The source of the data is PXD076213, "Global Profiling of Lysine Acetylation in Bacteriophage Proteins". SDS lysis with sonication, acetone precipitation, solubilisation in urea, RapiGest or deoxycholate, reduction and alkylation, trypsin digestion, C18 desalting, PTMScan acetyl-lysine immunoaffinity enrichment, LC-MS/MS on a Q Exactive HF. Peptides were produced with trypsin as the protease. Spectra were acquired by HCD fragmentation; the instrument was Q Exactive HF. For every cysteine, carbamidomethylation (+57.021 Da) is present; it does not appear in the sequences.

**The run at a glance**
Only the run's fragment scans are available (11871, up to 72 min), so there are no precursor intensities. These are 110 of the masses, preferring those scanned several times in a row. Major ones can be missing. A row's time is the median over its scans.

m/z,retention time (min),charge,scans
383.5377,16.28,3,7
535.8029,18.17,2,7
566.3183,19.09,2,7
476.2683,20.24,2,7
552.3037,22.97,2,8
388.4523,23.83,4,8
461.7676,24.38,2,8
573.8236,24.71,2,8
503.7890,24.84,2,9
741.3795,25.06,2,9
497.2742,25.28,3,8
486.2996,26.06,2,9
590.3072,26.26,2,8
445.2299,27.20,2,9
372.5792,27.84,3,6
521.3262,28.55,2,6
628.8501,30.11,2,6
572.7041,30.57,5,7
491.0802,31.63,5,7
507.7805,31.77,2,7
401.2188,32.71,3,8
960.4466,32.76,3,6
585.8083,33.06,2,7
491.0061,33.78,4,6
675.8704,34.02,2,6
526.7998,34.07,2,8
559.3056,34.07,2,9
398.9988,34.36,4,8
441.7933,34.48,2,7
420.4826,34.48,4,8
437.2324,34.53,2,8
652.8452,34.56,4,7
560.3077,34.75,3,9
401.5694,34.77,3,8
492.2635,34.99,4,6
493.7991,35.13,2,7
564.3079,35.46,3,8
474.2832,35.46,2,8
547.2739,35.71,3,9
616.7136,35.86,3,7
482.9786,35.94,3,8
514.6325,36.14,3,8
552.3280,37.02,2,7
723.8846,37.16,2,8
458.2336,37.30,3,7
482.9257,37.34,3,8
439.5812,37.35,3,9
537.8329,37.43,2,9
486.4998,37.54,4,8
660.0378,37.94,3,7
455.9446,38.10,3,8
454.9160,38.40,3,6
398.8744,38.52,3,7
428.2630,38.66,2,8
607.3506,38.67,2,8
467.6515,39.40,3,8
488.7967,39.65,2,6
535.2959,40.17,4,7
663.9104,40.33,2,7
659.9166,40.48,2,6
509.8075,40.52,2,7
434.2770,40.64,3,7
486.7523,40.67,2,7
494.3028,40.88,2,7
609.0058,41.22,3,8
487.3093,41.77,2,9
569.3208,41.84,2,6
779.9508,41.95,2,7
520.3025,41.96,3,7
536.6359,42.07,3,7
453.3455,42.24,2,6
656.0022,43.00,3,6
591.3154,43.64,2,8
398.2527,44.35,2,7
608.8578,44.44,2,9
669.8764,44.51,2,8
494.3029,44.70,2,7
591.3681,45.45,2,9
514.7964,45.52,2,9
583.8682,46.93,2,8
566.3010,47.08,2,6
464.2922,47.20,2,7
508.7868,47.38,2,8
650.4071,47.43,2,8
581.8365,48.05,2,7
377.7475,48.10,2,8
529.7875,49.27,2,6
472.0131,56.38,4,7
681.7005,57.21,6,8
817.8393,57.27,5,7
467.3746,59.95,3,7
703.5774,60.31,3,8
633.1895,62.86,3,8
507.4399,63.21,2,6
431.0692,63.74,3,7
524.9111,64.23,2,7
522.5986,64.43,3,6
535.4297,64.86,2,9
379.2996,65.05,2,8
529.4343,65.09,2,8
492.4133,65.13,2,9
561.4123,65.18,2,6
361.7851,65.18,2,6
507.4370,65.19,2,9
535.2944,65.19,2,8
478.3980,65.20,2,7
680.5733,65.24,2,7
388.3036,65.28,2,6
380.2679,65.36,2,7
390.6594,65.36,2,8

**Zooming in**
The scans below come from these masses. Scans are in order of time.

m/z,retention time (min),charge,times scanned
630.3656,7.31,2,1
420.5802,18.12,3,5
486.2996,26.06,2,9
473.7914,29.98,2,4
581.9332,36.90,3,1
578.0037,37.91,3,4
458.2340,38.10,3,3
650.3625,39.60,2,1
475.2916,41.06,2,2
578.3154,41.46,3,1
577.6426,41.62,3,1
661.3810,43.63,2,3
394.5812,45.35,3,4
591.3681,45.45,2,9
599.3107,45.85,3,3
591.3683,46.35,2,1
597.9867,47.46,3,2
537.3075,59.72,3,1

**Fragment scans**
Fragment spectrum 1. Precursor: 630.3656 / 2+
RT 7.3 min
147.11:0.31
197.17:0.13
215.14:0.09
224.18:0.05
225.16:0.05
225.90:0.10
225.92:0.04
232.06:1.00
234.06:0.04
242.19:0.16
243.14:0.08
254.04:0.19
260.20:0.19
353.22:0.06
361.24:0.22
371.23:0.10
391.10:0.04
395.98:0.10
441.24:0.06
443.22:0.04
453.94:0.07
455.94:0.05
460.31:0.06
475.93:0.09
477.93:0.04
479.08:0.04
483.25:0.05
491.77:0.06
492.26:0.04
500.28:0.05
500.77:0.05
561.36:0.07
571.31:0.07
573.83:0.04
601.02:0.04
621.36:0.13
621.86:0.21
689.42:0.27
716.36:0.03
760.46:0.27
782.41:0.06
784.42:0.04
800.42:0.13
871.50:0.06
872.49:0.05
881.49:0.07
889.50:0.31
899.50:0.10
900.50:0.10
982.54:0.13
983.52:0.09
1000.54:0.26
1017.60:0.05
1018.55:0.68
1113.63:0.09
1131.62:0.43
Call: KLEEAGATVTLK (99%)
Peak assignments: 147.11 is y1, 215.14 is int TL, 224.18 is b2-H2O, 225.16 is b2-NH3, 242.19 is b2, 243.14 is int LE, 260.20 is y2, 353.22 is b3-H2O, 361.24 is y3, 371.23 is b3, 441.24 is b9-H2O²⁺, 460.31 is y4, 483.25 is b4-NH3, 491.77 is b10-H2O²⁺, 492.26 is b10-NH3²⁺, 500.28 is b4, 500.77 is b10²⁺, 561.36 is y5, 571.31 is b5, 621.36 is precursor-H2O²⁺, 621.86 is precursor-NH3²⁺, 689.42 is y7, 760.46 is y8, 782.41 is b8-H2O, 800.42 is b8, 871.50 is y9-H2O, 872.49 is y9-NH3, 881.49 is b9-H2O, 889.50 is y9, 899.50 is b9, 900.50 is b9 isotope, 982.54 is b10-H2O, 983.52 is b10-NH3, 1000.54 is b10, 1018.55 is y10, 1113.63 is b11, 1131.62 is y11

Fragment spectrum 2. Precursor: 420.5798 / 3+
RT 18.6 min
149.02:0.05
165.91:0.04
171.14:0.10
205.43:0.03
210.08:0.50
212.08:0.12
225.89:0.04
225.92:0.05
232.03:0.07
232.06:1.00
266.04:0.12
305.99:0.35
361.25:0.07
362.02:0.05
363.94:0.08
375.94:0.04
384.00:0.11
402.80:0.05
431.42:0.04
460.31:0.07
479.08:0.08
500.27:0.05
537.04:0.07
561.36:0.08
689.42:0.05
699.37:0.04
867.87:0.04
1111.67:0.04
The same neutral mass as scan 1, in a different charge state, but 11 min later. The peaks in common include that scan's b4, y3, y4, y5 and y7.
Call: KLEEAGATVTLK (90%)
Peak assignments: 361.25 is y3, 460.31 is y4, 500.27 is b4, 561.36 is y5, 689.42 is y7, 699.37 is b7

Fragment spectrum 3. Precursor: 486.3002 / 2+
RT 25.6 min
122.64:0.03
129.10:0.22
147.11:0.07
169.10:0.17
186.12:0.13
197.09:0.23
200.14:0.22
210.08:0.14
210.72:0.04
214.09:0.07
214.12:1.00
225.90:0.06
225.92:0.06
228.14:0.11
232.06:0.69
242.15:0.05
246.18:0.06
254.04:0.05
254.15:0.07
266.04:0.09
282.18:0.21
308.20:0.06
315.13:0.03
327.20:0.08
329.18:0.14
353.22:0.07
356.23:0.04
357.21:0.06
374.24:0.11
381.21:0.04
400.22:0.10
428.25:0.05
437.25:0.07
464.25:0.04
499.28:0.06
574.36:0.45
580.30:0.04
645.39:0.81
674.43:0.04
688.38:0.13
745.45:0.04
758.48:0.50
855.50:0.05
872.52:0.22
Call: VNIASIQVK (99%)
Peak assignments: 129.10 is y1-H2O, 147.11 is y1, 186.12 is a2, 197.09 is b2-NH3, 200.14 is int NI-CO, 214.12 is b2, 228.14 is int NI, 242.15 is int IQ, 246.18 is y2, 327.20 is b3, 329.18 is int SIQ, 357.21 is y3-NH3, 374.24 is y3, 381.21 is b4-NH3, 400.22 is int ASIQ, 428.25 is y8-NH3²⁺, 574.36 is y5, 645.39 is y6, 758.48 is y7, 855.50 is y8-NH3, 872.52 is y8

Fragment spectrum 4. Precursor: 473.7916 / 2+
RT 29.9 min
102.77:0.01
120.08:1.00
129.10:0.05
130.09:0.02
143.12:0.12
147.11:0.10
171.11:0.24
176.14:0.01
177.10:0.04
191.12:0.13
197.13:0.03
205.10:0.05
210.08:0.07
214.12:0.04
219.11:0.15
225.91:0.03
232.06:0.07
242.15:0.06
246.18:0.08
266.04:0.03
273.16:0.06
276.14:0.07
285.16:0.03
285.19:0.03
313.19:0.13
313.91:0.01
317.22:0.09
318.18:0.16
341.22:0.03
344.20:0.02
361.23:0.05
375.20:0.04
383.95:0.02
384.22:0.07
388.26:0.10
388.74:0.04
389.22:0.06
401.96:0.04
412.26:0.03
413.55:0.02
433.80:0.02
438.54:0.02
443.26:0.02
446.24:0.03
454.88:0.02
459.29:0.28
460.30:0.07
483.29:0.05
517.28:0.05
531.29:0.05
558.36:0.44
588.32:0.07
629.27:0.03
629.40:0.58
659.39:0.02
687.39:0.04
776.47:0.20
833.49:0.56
Call: LGFAVAAAVK (99%)
Peak assignments: 120.08 is imm. F, 129.10 is y1-H2O, 130.09 is y1-NH3, 143.12 is a2, 147.11 is y1, 171.11 is b2, 177.10 is int GF-CO, 191.12 is int FA-CO, 205.10 is int GF, 214.12 is int AAA, 219.11 is int FA, 242.15 is int AVA, 246.18 is y2, 276.14 is int GFA, 313.19 is int AVAA, 317.22 is y3, 318.18 is b3, 361.23 is a4, 375.20 is int GFAV, 388.26 is y4, 388.74 is y8²⁺, 389.22 is b4, 459.29 is y5, 558.36 is y6, 629.40 is y7, 776.47 is y8, 833.49 is y9

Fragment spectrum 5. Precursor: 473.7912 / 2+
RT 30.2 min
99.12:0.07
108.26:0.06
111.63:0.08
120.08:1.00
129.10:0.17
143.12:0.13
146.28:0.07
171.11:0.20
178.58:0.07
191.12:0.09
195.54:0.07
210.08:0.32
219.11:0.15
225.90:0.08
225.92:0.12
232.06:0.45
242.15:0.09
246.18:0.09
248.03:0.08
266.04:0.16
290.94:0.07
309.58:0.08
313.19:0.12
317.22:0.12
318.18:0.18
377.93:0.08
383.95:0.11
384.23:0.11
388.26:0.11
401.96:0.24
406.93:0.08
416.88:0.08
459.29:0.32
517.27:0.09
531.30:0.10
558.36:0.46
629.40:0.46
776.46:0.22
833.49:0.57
The same precursor as scan 4 and at about the same time. The peaks in common include that scan's y2, y3, y4, y5, y6, y7, y8 and y9.
Call: LGFAVAAAVK (99%)
Peak assignments: 120.08 is imm. F, 129.10 is y1-H2O, 143.12 is a2, 171.11 is b2, 191.12 is int FA-CO, 219.11 is int FA, 242.15 is int AVA, 246.18 is y2, 313.19 is int AVAA, 317.22 is y3, 318.18 is b3, 388.26 is y4, 459.29 is y5, 558.36 is y6, 629.40 is y7, 776.46 is y8, 833.49 is y9

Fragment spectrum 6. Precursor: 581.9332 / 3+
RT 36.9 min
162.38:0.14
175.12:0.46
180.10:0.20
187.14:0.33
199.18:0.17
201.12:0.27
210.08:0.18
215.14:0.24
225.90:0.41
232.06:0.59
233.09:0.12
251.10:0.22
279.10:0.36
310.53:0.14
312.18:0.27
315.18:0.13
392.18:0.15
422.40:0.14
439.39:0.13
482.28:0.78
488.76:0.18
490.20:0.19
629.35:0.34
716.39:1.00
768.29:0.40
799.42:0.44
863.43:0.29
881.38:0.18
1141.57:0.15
Call: YDLM(+15.99)NDLM(+15.99)SFGIHR (95%); else YDIM(+15.99)NDLM(+15.99)SFGIHR (5%)
Leucine and isoleucine cannot be told apart here.
Peak assignments, assuming the first: 175.12 is y1, 251.10 is a2, 279.10 is b2, 312.18 is y2, 315.18 is y5²⁺, 392.18 is b3, 482.28 is y4, 488.76 is y8²⁺, 490.20 is int DLM(+15.99)N, 629.35 is y5, 716.39 is y6, 768.29 is b6, 799.42 is y7-CH4SO, 863.43 is y7, 881.38 is b7, 1141.57 is y10-CH4SO

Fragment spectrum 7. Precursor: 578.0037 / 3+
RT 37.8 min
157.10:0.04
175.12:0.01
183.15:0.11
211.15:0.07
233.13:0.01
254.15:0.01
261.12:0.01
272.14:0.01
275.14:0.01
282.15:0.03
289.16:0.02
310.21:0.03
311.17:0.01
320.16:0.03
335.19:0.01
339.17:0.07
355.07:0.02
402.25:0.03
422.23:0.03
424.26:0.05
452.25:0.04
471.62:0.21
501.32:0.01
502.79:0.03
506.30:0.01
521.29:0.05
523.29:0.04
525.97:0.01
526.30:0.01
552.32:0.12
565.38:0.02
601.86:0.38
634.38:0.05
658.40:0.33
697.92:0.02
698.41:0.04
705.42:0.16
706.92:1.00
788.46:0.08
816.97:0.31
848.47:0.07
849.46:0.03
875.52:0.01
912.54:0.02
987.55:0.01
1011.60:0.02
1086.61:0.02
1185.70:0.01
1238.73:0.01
Call: VGYPLVVRPSYVLGGR (99%)
Peak assignments: 157.10 is b2, 175.12 is y1, 183.15 is int PL-CO, 211.15 is int PL, 233.13 is int YP-CO, 261.12 is int YP, 272.14 is y3-NH3, 289.16 is y3, 310.21 is int PLV, 320.16 is b3, 402.25 is y4, 471.62 is y13³⁺, 502.79 is y9²⁺, 525.97 is y14³⁺, 526.30 is b10-NH3²⁺, 552.32 is y10²⁺, 565.38 is int PLVVR, 601.86 is y11²⁺, 658.40 is y12²⁺, 697.92 is y13-H2O²⁺, 698.41 is y13-NH3²⁺, 706.92 is y13²⁺, 788.46 is y14²⁺, 816.97 is y15²⁺, 848.47 is y8, 987.55 is y9-NH3, 1086.61 is y10-NH3

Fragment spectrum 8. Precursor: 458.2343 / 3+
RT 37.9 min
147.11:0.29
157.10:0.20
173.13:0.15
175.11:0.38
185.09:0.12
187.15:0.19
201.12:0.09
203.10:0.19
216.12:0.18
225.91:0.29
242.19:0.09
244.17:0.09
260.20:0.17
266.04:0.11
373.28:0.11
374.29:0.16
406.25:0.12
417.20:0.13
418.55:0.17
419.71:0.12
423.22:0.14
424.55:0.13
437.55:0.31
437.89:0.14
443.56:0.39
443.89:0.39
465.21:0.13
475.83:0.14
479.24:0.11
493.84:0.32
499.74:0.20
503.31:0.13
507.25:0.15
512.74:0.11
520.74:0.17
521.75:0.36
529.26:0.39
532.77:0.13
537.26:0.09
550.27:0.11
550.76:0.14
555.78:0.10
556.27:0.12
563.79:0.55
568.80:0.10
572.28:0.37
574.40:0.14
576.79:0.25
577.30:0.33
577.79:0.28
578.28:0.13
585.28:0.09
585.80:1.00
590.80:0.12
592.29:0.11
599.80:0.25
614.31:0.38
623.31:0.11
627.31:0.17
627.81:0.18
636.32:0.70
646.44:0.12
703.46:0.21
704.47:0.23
Call: unidentified

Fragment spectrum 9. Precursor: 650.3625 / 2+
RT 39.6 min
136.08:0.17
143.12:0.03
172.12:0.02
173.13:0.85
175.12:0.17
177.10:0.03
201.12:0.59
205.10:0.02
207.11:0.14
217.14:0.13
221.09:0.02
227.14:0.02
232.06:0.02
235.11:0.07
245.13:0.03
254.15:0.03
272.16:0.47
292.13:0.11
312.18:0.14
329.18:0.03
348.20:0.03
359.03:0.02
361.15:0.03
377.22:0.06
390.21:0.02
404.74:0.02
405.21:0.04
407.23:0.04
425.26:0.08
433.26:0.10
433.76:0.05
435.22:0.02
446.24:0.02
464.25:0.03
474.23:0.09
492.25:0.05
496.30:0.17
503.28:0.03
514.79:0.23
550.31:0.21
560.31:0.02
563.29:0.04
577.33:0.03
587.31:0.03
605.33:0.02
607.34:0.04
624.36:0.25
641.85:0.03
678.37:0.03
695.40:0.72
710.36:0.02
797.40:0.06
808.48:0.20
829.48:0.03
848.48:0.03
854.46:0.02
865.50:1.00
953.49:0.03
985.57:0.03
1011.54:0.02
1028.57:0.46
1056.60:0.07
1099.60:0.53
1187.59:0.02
Call: SIAYGIAQALHR (99%)
Peak assignments: 136.08 is imm. Y, 173.13 is a2, 175.12 is y1, 201.12 is b2, 207.11 is int AY-CO, 221.09 is int YG, 235.11 is int AY, 254.15 is b3-H2O, 272.16 is b3, 292.13 is int AYG, 312.18 is y2, 348.20 is y6²⁺, 404.74 is y7²⁺, 407.23 is a4, 425.26 is y3, 433.26 is y8²⁺, 435.22 is b4, 464.25 is a5, 474.23 is b5-H2O, 492.25 is b5, 496.30 is y4, 514.79 is y9²⁺, 550.31 is y10²⁺, 577.33 is a6, 605.33 is b6, 607.34 is y5-NH3, 624.36 is y5, 641.85 is precursor-NH3²⁺, 678.37 is y6-NH3, 695.40 is y6, 808.48 is y7, 848.48 is y8-NH3, 865.50 is y8, 1011.54 is y9-NH3, 1028.57 is y9, 1099.60 is y10

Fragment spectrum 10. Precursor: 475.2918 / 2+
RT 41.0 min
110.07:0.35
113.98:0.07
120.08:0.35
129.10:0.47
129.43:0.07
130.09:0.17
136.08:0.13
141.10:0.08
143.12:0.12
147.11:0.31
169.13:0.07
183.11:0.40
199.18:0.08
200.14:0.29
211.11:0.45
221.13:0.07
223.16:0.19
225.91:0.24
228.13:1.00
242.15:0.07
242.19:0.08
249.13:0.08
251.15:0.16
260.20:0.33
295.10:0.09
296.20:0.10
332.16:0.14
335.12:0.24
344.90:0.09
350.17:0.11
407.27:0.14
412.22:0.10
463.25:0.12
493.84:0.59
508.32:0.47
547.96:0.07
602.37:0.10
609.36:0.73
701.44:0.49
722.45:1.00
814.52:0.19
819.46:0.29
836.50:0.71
Call: LNLTTFLK (99%)
Peak assignments: 120.08 is imm. F, 129.10 is y1-H2O, 130.09 is y1-NH3, 147.11 is y1, 200.14 is a2, 211.11 is b2-NH3, 221.13 is int TF-CO, 228.13 is b2, 242.19 is y2-H2O, 249.13 is int TF, 260.20 is y2, 332.16 is int TTF-H2O, 350.17 is int TTF, 407.27 is y3, 463.25 is int LTTF, 508.32 is y4, 609.36 is y5, 722.45 is y6, 819.46 is y7-NH3, 836.50 is y7

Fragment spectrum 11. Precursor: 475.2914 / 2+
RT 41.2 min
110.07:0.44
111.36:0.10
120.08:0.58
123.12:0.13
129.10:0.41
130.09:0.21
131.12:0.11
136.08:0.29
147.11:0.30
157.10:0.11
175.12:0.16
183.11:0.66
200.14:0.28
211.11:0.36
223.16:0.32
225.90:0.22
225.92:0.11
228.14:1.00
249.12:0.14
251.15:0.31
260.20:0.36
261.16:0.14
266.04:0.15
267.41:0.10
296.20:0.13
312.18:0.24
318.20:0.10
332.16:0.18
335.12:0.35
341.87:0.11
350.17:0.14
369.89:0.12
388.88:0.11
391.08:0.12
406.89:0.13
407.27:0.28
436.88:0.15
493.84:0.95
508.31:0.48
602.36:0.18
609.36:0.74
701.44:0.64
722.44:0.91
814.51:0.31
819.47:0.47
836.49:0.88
Same precursor as scan 10 and at about the same time. The peaks in common include that scan's b2, y1, y2, y3, y4, y5, y6 and y7.
Call: LNLTTFLK (99%)
Peak assignments: 120.08 is imm. F, 129.10 is y1-H2O, 130.09 is y1-NH3, 147.11 is y1, 200.14 is a2, 211.11 is b2-NH3, 228.14 is b2, 249.12 is int TF, 260.20 is y2, 261.16 is int FL, 332.16 is int TTF-H2O, 350.17 is int TTF, 407.27 is y3, 508.31 is y4, 609.36 is y5, 722.44 is y6, 819.47 is y7-NH3, 836.49 is y7

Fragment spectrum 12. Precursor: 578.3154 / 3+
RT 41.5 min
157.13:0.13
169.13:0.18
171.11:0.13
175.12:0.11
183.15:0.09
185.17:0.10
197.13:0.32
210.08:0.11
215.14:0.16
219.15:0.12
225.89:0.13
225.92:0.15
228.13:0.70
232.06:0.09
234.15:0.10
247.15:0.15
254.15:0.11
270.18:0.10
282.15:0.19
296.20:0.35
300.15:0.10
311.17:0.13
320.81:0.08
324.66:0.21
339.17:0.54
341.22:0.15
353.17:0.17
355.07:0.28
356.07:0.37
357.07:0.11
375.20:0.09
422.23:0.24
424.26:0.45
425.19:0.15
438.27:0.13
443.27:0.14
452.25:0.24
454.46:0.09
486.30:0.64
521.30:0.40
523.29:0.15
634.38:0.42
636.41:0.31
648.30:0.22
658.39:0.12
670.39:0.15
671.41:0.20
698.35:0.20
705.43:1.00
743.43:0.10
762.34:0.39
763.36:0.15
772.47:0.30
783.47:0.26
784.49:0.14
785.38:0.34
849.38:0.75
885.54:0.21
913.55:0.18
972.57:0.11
Call: LNIPVVFVSGGPM(+15.99)EAGK isolated at M+2 (99%)
Peak assignments: 228.13 is b2, 296.20 is int PVV, 324.66 is y6²⁺, 341.22 is b3, 353.17 is y7²⁺, 424.26 is int NIPV, 425.19 is y9²⁺, 438.27 is b4, 443.27 is int PVVF, 636.41 is b6, 648.30 is y6, 698.35 is y8-CH4SO, 762.34 is y8, 783.47 is b7, 785.38 is y9-CH4SO, 849.38 is y9

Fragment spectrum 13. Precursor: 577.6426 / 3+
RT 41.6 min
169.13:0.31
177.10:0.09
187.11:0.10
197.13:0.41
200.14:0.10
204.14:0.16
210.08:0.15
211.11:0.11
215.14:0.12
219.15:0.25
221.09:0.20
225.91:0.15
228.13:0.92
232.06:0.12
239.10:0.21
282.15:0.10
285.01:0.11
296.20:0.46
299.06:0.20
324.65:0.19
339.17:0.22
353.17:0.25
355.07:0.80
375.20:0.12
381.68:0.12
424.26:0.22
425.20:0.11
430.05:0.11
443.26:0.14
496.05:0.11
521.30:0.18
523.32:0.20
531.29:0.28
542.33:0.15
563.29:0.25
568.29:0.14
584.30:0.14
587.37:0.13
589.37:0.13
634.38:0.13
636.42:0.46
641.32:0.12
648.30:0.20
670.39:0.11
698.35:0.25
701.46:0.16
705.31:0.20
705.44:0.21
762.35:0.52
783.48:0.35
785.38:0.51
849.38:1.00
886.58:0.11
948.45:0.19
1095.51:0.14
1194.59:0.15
Call: LNIPVVFVSGGPM(+15.99)EAGK (99%)
Peak assignments: 187.11 is y2-NH3, 200.14 is a2, 204.14 is y2, 211.11 is b2-NH3, 228.13 is b2, 296.20 is int PVV, 324.65 is y6²⁺, 353.17 is y7²⁺, 381.68 is y8²⁺, 424.26 is int NIPV, 425.20 is y9²⁺, 542.33 is int PVVFV, 584.30 is y6-CH4SO, 636.42 is b6, 648.30 is y6, 698.35 is y8-CH4SO, 762.35 is y8, 783.48 is b7, 785.38 is y9-CH4SO, 849.38 is y9, 948.45 is y10, 1095.51 is y11, 1194.59 is y12

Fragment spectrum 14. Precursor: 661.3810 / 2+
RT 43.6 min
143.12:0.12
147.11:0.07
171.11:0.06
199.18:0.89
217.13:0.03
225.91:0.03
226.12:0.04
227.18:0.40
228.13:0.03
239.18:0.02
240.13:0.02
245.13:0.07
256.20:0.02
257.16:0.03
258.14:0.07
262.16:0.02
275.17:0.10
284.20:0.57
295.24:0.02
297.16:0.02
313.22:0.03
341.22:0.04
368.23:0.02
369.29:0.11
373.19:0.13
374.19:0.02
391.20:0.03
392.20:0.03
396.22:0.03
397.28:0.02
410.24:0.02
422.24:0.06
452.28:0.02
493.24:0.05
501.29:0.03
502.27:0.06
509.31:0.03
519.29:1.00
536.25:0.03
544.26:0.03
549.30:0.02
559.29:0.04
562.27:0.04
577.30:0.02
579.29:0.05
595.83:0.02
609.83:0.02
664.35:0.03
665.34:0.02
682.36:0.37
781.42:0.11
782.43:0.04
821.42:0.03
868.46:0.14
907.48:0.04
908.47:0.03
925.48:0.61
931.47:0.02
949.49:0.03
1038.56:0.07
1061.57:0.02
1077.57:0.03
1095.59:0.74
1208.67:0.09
Call: ILGLGSVYPFQK (99%)
Peak assignments: 143.12 is int LG-CO, 147.11 is y1, 171.11 is int LG, 199.18 is a2, 217.13 is int PF-CO, 227.18 is b2, 228.13 is int GLG, 245.13 is int PF, 256.20 is a3, 257.16 is y2-H2O, 258.14 is y2-NH3, 275.17 is y2, 284.20 is b3, 341.22 is int LGLG, 369.29 is a4, 373.19 is int PFQ, 397.28 is b4, 422.24 is y3, 501.29 is y4-H2O, 519.29 is y4, 536.25 is int YPFQ, 595.83 is y11-H2O²⁺, 665.34 is y5-NH3, 682.36 is y5, 781.42 is y6, 868.46 is y7, 925.48 is y8, 1038.56 is y9, 1077.57 is y10-H2O, 1095.59 is y10, 1208.67 is y11

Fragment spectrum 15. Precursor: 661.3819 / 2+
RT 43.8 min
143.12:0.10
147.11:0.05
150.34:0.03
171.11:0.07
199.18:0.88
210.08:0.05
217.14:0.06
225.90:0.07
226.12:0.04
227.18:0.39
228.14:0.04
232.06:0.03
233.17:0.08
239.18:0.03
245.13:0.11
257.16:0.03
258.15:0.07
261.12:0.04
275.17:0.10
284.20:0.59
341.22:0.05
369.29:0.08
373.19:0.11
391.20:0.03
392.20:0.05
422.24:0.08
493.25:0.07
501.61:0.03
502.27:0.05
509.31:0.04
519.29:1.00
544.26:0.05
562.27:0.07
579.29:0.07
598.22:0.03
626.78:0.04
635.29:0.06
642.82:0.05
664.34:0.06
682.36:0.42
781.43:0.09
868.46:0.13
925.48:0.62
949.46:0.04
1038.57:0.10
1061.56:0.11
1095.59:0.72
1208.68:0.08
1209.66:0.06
The same precursor as scan 14 and at about the same time. The peaks in common include scan 14's y4, y5, y6, y7, y8, y9, y10 and y11.
Call: ILGLGSVYPFQK (99%)
Peak assignments: 143.12 is int LG-CO, 147.11 is y1, 171.11 is int LG, 199.18 is a2, 217.14 is int PF-CO, 227.18 is b2, 228.14 is int GLG, 245.13 is int PF, 257.16 is y2-H2O, 258.15 is y2-NH3, 261.12 is int YP, 275.17 is y2, 284.20 is b3, 341.22 is int LGLG, 373.19 is int PFQ, 422.24 is y3, 502.27 is y4-NH3, 519.29 is y4, 682.36 is y5, 781.43 is y6, 868.46 is y7, 925.48 is y8, 1038.57 is y9, 1095.59 is y10, 1208.68 is y11

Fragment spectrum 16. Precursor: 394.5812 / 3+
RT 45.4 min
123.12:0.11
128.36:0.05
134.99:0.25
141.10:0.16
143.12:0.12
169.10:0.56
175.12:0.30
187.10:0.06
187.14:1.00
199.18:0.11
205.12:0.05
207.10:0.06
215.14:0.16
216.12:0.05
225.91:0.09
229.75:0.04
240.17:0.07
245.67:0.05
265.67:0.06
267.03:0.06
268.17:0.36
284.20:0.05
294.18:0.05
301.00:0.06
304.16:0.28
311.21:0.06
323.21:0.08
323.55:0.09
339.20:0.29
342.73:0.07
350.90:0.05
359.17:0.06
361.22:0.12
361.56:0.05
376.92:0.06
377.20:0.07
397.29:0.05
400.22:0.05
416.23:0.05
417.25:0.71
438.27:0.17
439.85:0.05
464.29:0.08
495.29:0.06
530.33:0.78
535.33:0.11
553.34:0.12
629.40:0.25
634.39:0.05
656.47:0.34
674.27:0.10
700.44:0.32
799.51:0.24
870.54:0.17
Call: TLPAVAVLLER (99%)
Peak assignments: 141.10 is int PA-CO, 169.10 is int PA, 175.12 is y1, 187.14 is a2, 215.14 is b2, 265.67 is y4²⁺, 268.17 is int PAV, 284.20 is a3, 304.16 is y2, 339.20 is int PAVA, 397.29 is int AVLL, 400.22 is y3-NH3, 417.25 is y3, 438.27 is int PAVAV, 464.29 is b5-H2O, 530.33 is y4, 535.33 is b6-H2O, 553.34 is b6, 629.40 is y5, 634.39 is b7-H2O, 700.44 is y6, 799.51 is y7, 870.54 is y8

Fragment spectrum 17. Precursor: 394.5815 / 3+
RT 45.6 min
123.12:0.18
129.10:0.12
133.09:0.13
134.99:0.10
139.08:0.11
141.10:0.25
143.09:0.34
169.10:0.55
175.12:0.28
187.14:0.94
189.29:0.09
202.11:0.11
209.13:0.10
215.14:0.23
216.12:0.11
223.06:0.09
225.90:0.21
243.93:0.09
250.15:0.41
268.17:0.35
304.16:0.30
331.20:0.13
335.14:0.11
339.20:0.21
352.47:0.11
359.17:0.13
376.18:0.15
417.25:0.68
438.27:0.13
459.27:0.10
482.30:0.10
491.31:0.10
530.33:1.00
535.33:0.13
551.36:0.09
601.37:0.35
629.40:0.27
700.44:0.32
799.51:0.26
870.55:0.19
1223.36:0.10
Same precursor as scan 16 and at about the same time. Recurring here: that scan's y1, y2, y3, y4, y5, y6, y7 and y8.
Call: TLPAVAVLLER (99%)
Peak assignments: 141.10 is int PA-CO, 169.10 is int PA, 175.12 is y1, 187.14 is a2, 209.13 is y3²⁺, 215.14 is b2, 268.17 is int PAV, 304.16 is y2, 339.20 is int PAVA, 417.25 is y3, 438.27 is int PAVAV, 482.30 is b5, 530.33 is y4, 535.33 is b6-H2O, 551.36 is int PAVAVL, 629.40 is y5, 700.44 is y6, 799.51 is y7, 870.55 is y8

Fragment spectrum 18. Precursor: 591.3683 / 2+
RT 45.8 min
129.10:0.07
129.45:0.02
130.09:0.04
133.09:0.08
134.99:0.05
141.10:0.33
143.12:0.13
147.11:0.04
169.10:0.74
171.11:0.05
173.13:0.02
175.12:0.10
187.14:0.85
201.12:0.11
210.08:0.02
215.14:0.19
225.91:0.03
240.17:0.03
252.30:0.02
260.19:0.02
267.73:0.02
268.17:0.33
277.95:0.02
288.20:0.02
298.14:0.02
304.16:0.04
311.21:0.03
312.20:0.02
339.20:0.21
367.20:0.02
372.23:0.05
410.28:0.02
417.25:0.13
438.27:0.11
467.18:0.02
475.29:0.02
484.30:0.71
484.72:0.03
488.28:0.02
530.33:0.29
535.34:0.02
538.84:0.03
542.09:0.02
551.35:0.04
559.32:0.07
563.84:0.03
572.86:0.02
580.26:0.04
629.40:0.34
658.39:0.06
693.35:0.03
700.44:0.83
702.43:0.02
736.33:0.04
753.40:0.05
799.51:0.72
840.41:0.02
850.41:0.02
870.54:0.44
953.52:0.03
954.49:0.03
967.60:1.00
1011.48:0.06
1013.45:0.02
Same neutral mass as scan 16, in a different charge state and at about the same time. Shared peaks include scan 16's y1, y2, y3, y4, y5, y6, y7 and y8.
Call: TLPAVAVLLER (99%)
Peak assignments: 141.10 is int PA-CO, 143.12 is int AV-CO, 169.10 is int PA, 171.11 is int AV, 175.12 is y1, 187.14 is a2, 215.14 is b2, 268.17 is int PAV, 304.16 is y2, 339.20 is int PAVA, 417.25 is y3, 438.27 is int PAVAV, 475.29 is y9-H2O²⁺, 484.30 is y9²⁺, 530.33 is y4, 551.35 is int PAVAVL, 629.40 is y5, 700.44 is y6, 799.51 is y7, 870.54 is y8, 967.60 is y9

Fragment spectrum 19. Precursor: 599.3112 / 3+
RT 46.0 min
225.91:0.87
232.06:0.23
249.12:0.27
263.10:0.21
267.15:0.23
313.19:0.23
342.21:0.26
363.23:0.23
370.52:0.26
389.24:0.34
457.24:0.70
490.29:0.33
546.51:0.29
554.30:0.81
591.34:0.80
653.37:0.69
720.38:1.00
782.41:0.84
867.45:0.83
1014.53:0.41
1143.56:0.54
Call: NKVDPVEFFETTLEK (99%)
Peak assignments: 342.21 is b3, 389.24 is y3, 457.24 is b4, 490.29 is y4, 554.30 is b5, 591.34 is y5, 653.37 is b6, 720.38 is y6, 782.41 is b7, 867.45 is y7, 1143.56 is y9

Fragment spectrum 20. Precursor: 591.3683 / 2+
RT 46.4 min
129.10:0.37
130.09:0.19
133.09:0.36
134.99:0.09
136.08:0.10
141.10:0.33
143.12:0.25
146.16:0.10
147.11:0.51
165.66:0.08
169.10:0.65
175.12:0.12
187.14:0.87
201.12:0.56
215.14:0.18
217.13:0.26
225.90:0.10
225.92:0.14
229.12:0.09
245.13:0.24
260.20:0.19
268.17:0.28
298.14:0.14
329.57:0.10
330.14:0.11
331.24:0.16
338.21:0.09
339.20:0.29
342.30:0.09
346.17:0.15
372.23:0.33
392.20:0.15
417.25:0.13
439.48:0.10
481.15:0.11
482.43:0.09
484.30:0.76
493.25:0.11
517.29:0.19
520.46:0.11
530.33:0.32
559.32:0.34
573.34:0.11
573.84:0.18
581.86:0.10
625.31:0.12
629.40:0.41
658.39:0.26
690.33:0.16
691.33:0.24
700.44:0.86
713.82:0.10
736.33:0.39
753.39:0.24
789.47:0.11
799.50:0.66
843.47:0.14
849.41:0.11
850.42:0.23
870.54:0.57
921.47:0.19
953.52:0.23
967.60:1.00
The same precursor as scan 18. Recurring here: that scan's y3, y4, y5, y6, y7, y8, y9 and y9²⁺.
Call: TLPAVAVLLER (99%)
Peak assignments: 175.12 is y1, 187.14 is a2, 215.14 is b2, 268.17 is int PAV, 339.20 is int PAVA, 417.25 is y3, 484.30 is y9²⁺, 530.33 is y4, 629.40 is y5, 700.44 is y6, 799.50 is y7, 870.54 is y8, 967.60 is y9

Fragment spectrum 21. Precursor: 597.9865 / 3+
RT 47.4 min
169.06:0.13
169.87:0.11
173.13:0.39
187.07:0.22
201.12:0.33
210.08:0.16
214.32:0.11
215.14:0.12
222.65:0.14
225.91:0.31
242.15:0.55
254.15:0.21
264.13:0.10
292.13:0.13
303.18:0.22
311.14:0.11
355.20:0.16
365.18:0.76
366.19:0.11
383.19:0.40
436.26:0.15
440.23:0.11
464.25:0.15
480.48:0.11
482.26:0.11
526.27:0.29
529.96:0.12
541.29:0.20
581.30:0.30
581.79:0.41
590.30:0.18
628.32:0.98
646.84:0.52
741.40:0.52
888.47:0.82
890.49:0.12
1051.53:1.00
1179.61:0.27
Call: EGLTVLQYFISTHGAR (99%)
Peak assignments: 169.06 is b2-H2O, 173.13 is int TV-CO, 187.07 is b2, 201.12 is int TV, 215.14 is int LT, 242.15 is int LQ, 264.13 is int QY-CO, 292.13 is int QY, 303.18 is y3, 311.14 is int YF, 383.19 is b4-H2O, 440.23 is y4, 482.26 is b5-H2O, 526.27 is y9²⁺, 541.29 is y5, 581.30 is y10-H2O²⁺, 581.79 is y10-NH3²⁺, 590.30 is y10²⁺, 628.32 is y6, 646.84 is y11²⁺, 741.40 is b7, 888.47 is y8, 1051.53 is b9

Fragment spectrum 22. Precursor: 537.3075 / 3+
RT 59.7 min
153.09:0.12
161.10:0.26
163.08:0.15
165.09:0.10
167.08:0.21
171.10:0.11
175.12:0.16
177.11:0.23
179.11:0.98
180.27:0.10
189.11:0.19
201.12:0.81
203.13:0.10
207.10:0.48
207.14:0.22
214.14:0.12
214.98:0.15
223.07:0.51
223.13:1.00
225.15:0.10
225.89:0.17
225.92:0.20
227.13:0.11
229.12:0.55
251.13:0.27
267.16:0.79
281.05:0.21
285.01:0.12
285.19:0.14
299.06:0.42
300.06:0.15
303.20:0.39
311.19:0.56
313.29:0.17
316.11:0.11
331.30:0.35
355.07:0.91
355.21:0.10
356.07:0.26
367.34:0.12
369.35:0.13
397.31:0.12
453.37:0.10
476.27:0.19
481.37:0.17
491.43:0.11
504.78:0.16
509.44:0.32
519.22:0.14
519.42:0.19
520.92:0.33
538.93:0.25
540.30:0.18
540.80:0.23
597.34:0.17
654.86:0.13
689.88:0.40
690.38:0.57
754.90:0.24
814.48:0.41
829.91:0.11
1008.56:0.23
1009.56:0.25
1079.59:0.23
Call: no peptide assigned

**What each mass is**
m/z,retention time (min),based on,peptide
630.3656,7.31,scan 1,KLEEAGATVTLK
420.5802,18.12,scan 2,KLEEAGATVTLK
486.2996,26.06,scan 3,VNIASIQVK
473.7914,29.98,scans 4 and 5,LGFAVAAAVK
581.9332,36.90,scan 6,YDLM(+15.99)NDLM(+15.99)SFGIHR
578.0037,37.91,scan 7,VGYPLVVRPSYVLGGR
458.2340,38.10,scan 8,unlabelled
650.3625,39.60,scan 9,SIAYGIAQALHR
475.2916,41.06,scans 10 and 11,LNLTTFLK
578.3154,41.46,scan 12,LNIPVVFVSGGPM(+15.99)EAGK isolated at M+2
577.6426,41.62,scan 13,LNIPVVFVSGGPM(+15.99)EAGK
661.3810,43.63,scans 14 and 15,ILGLGSVYPFQK
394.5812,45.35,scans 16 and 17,TLPAVAVLLER
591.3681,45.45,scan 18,TLPAVAVLLER
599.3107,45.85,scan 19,NKVDPVEFFETTLEK
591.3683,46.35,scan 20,TLPAVAVLLER
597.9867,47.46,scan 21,EGLTVLQYFISTHGAR
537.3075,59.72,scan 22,unlabelled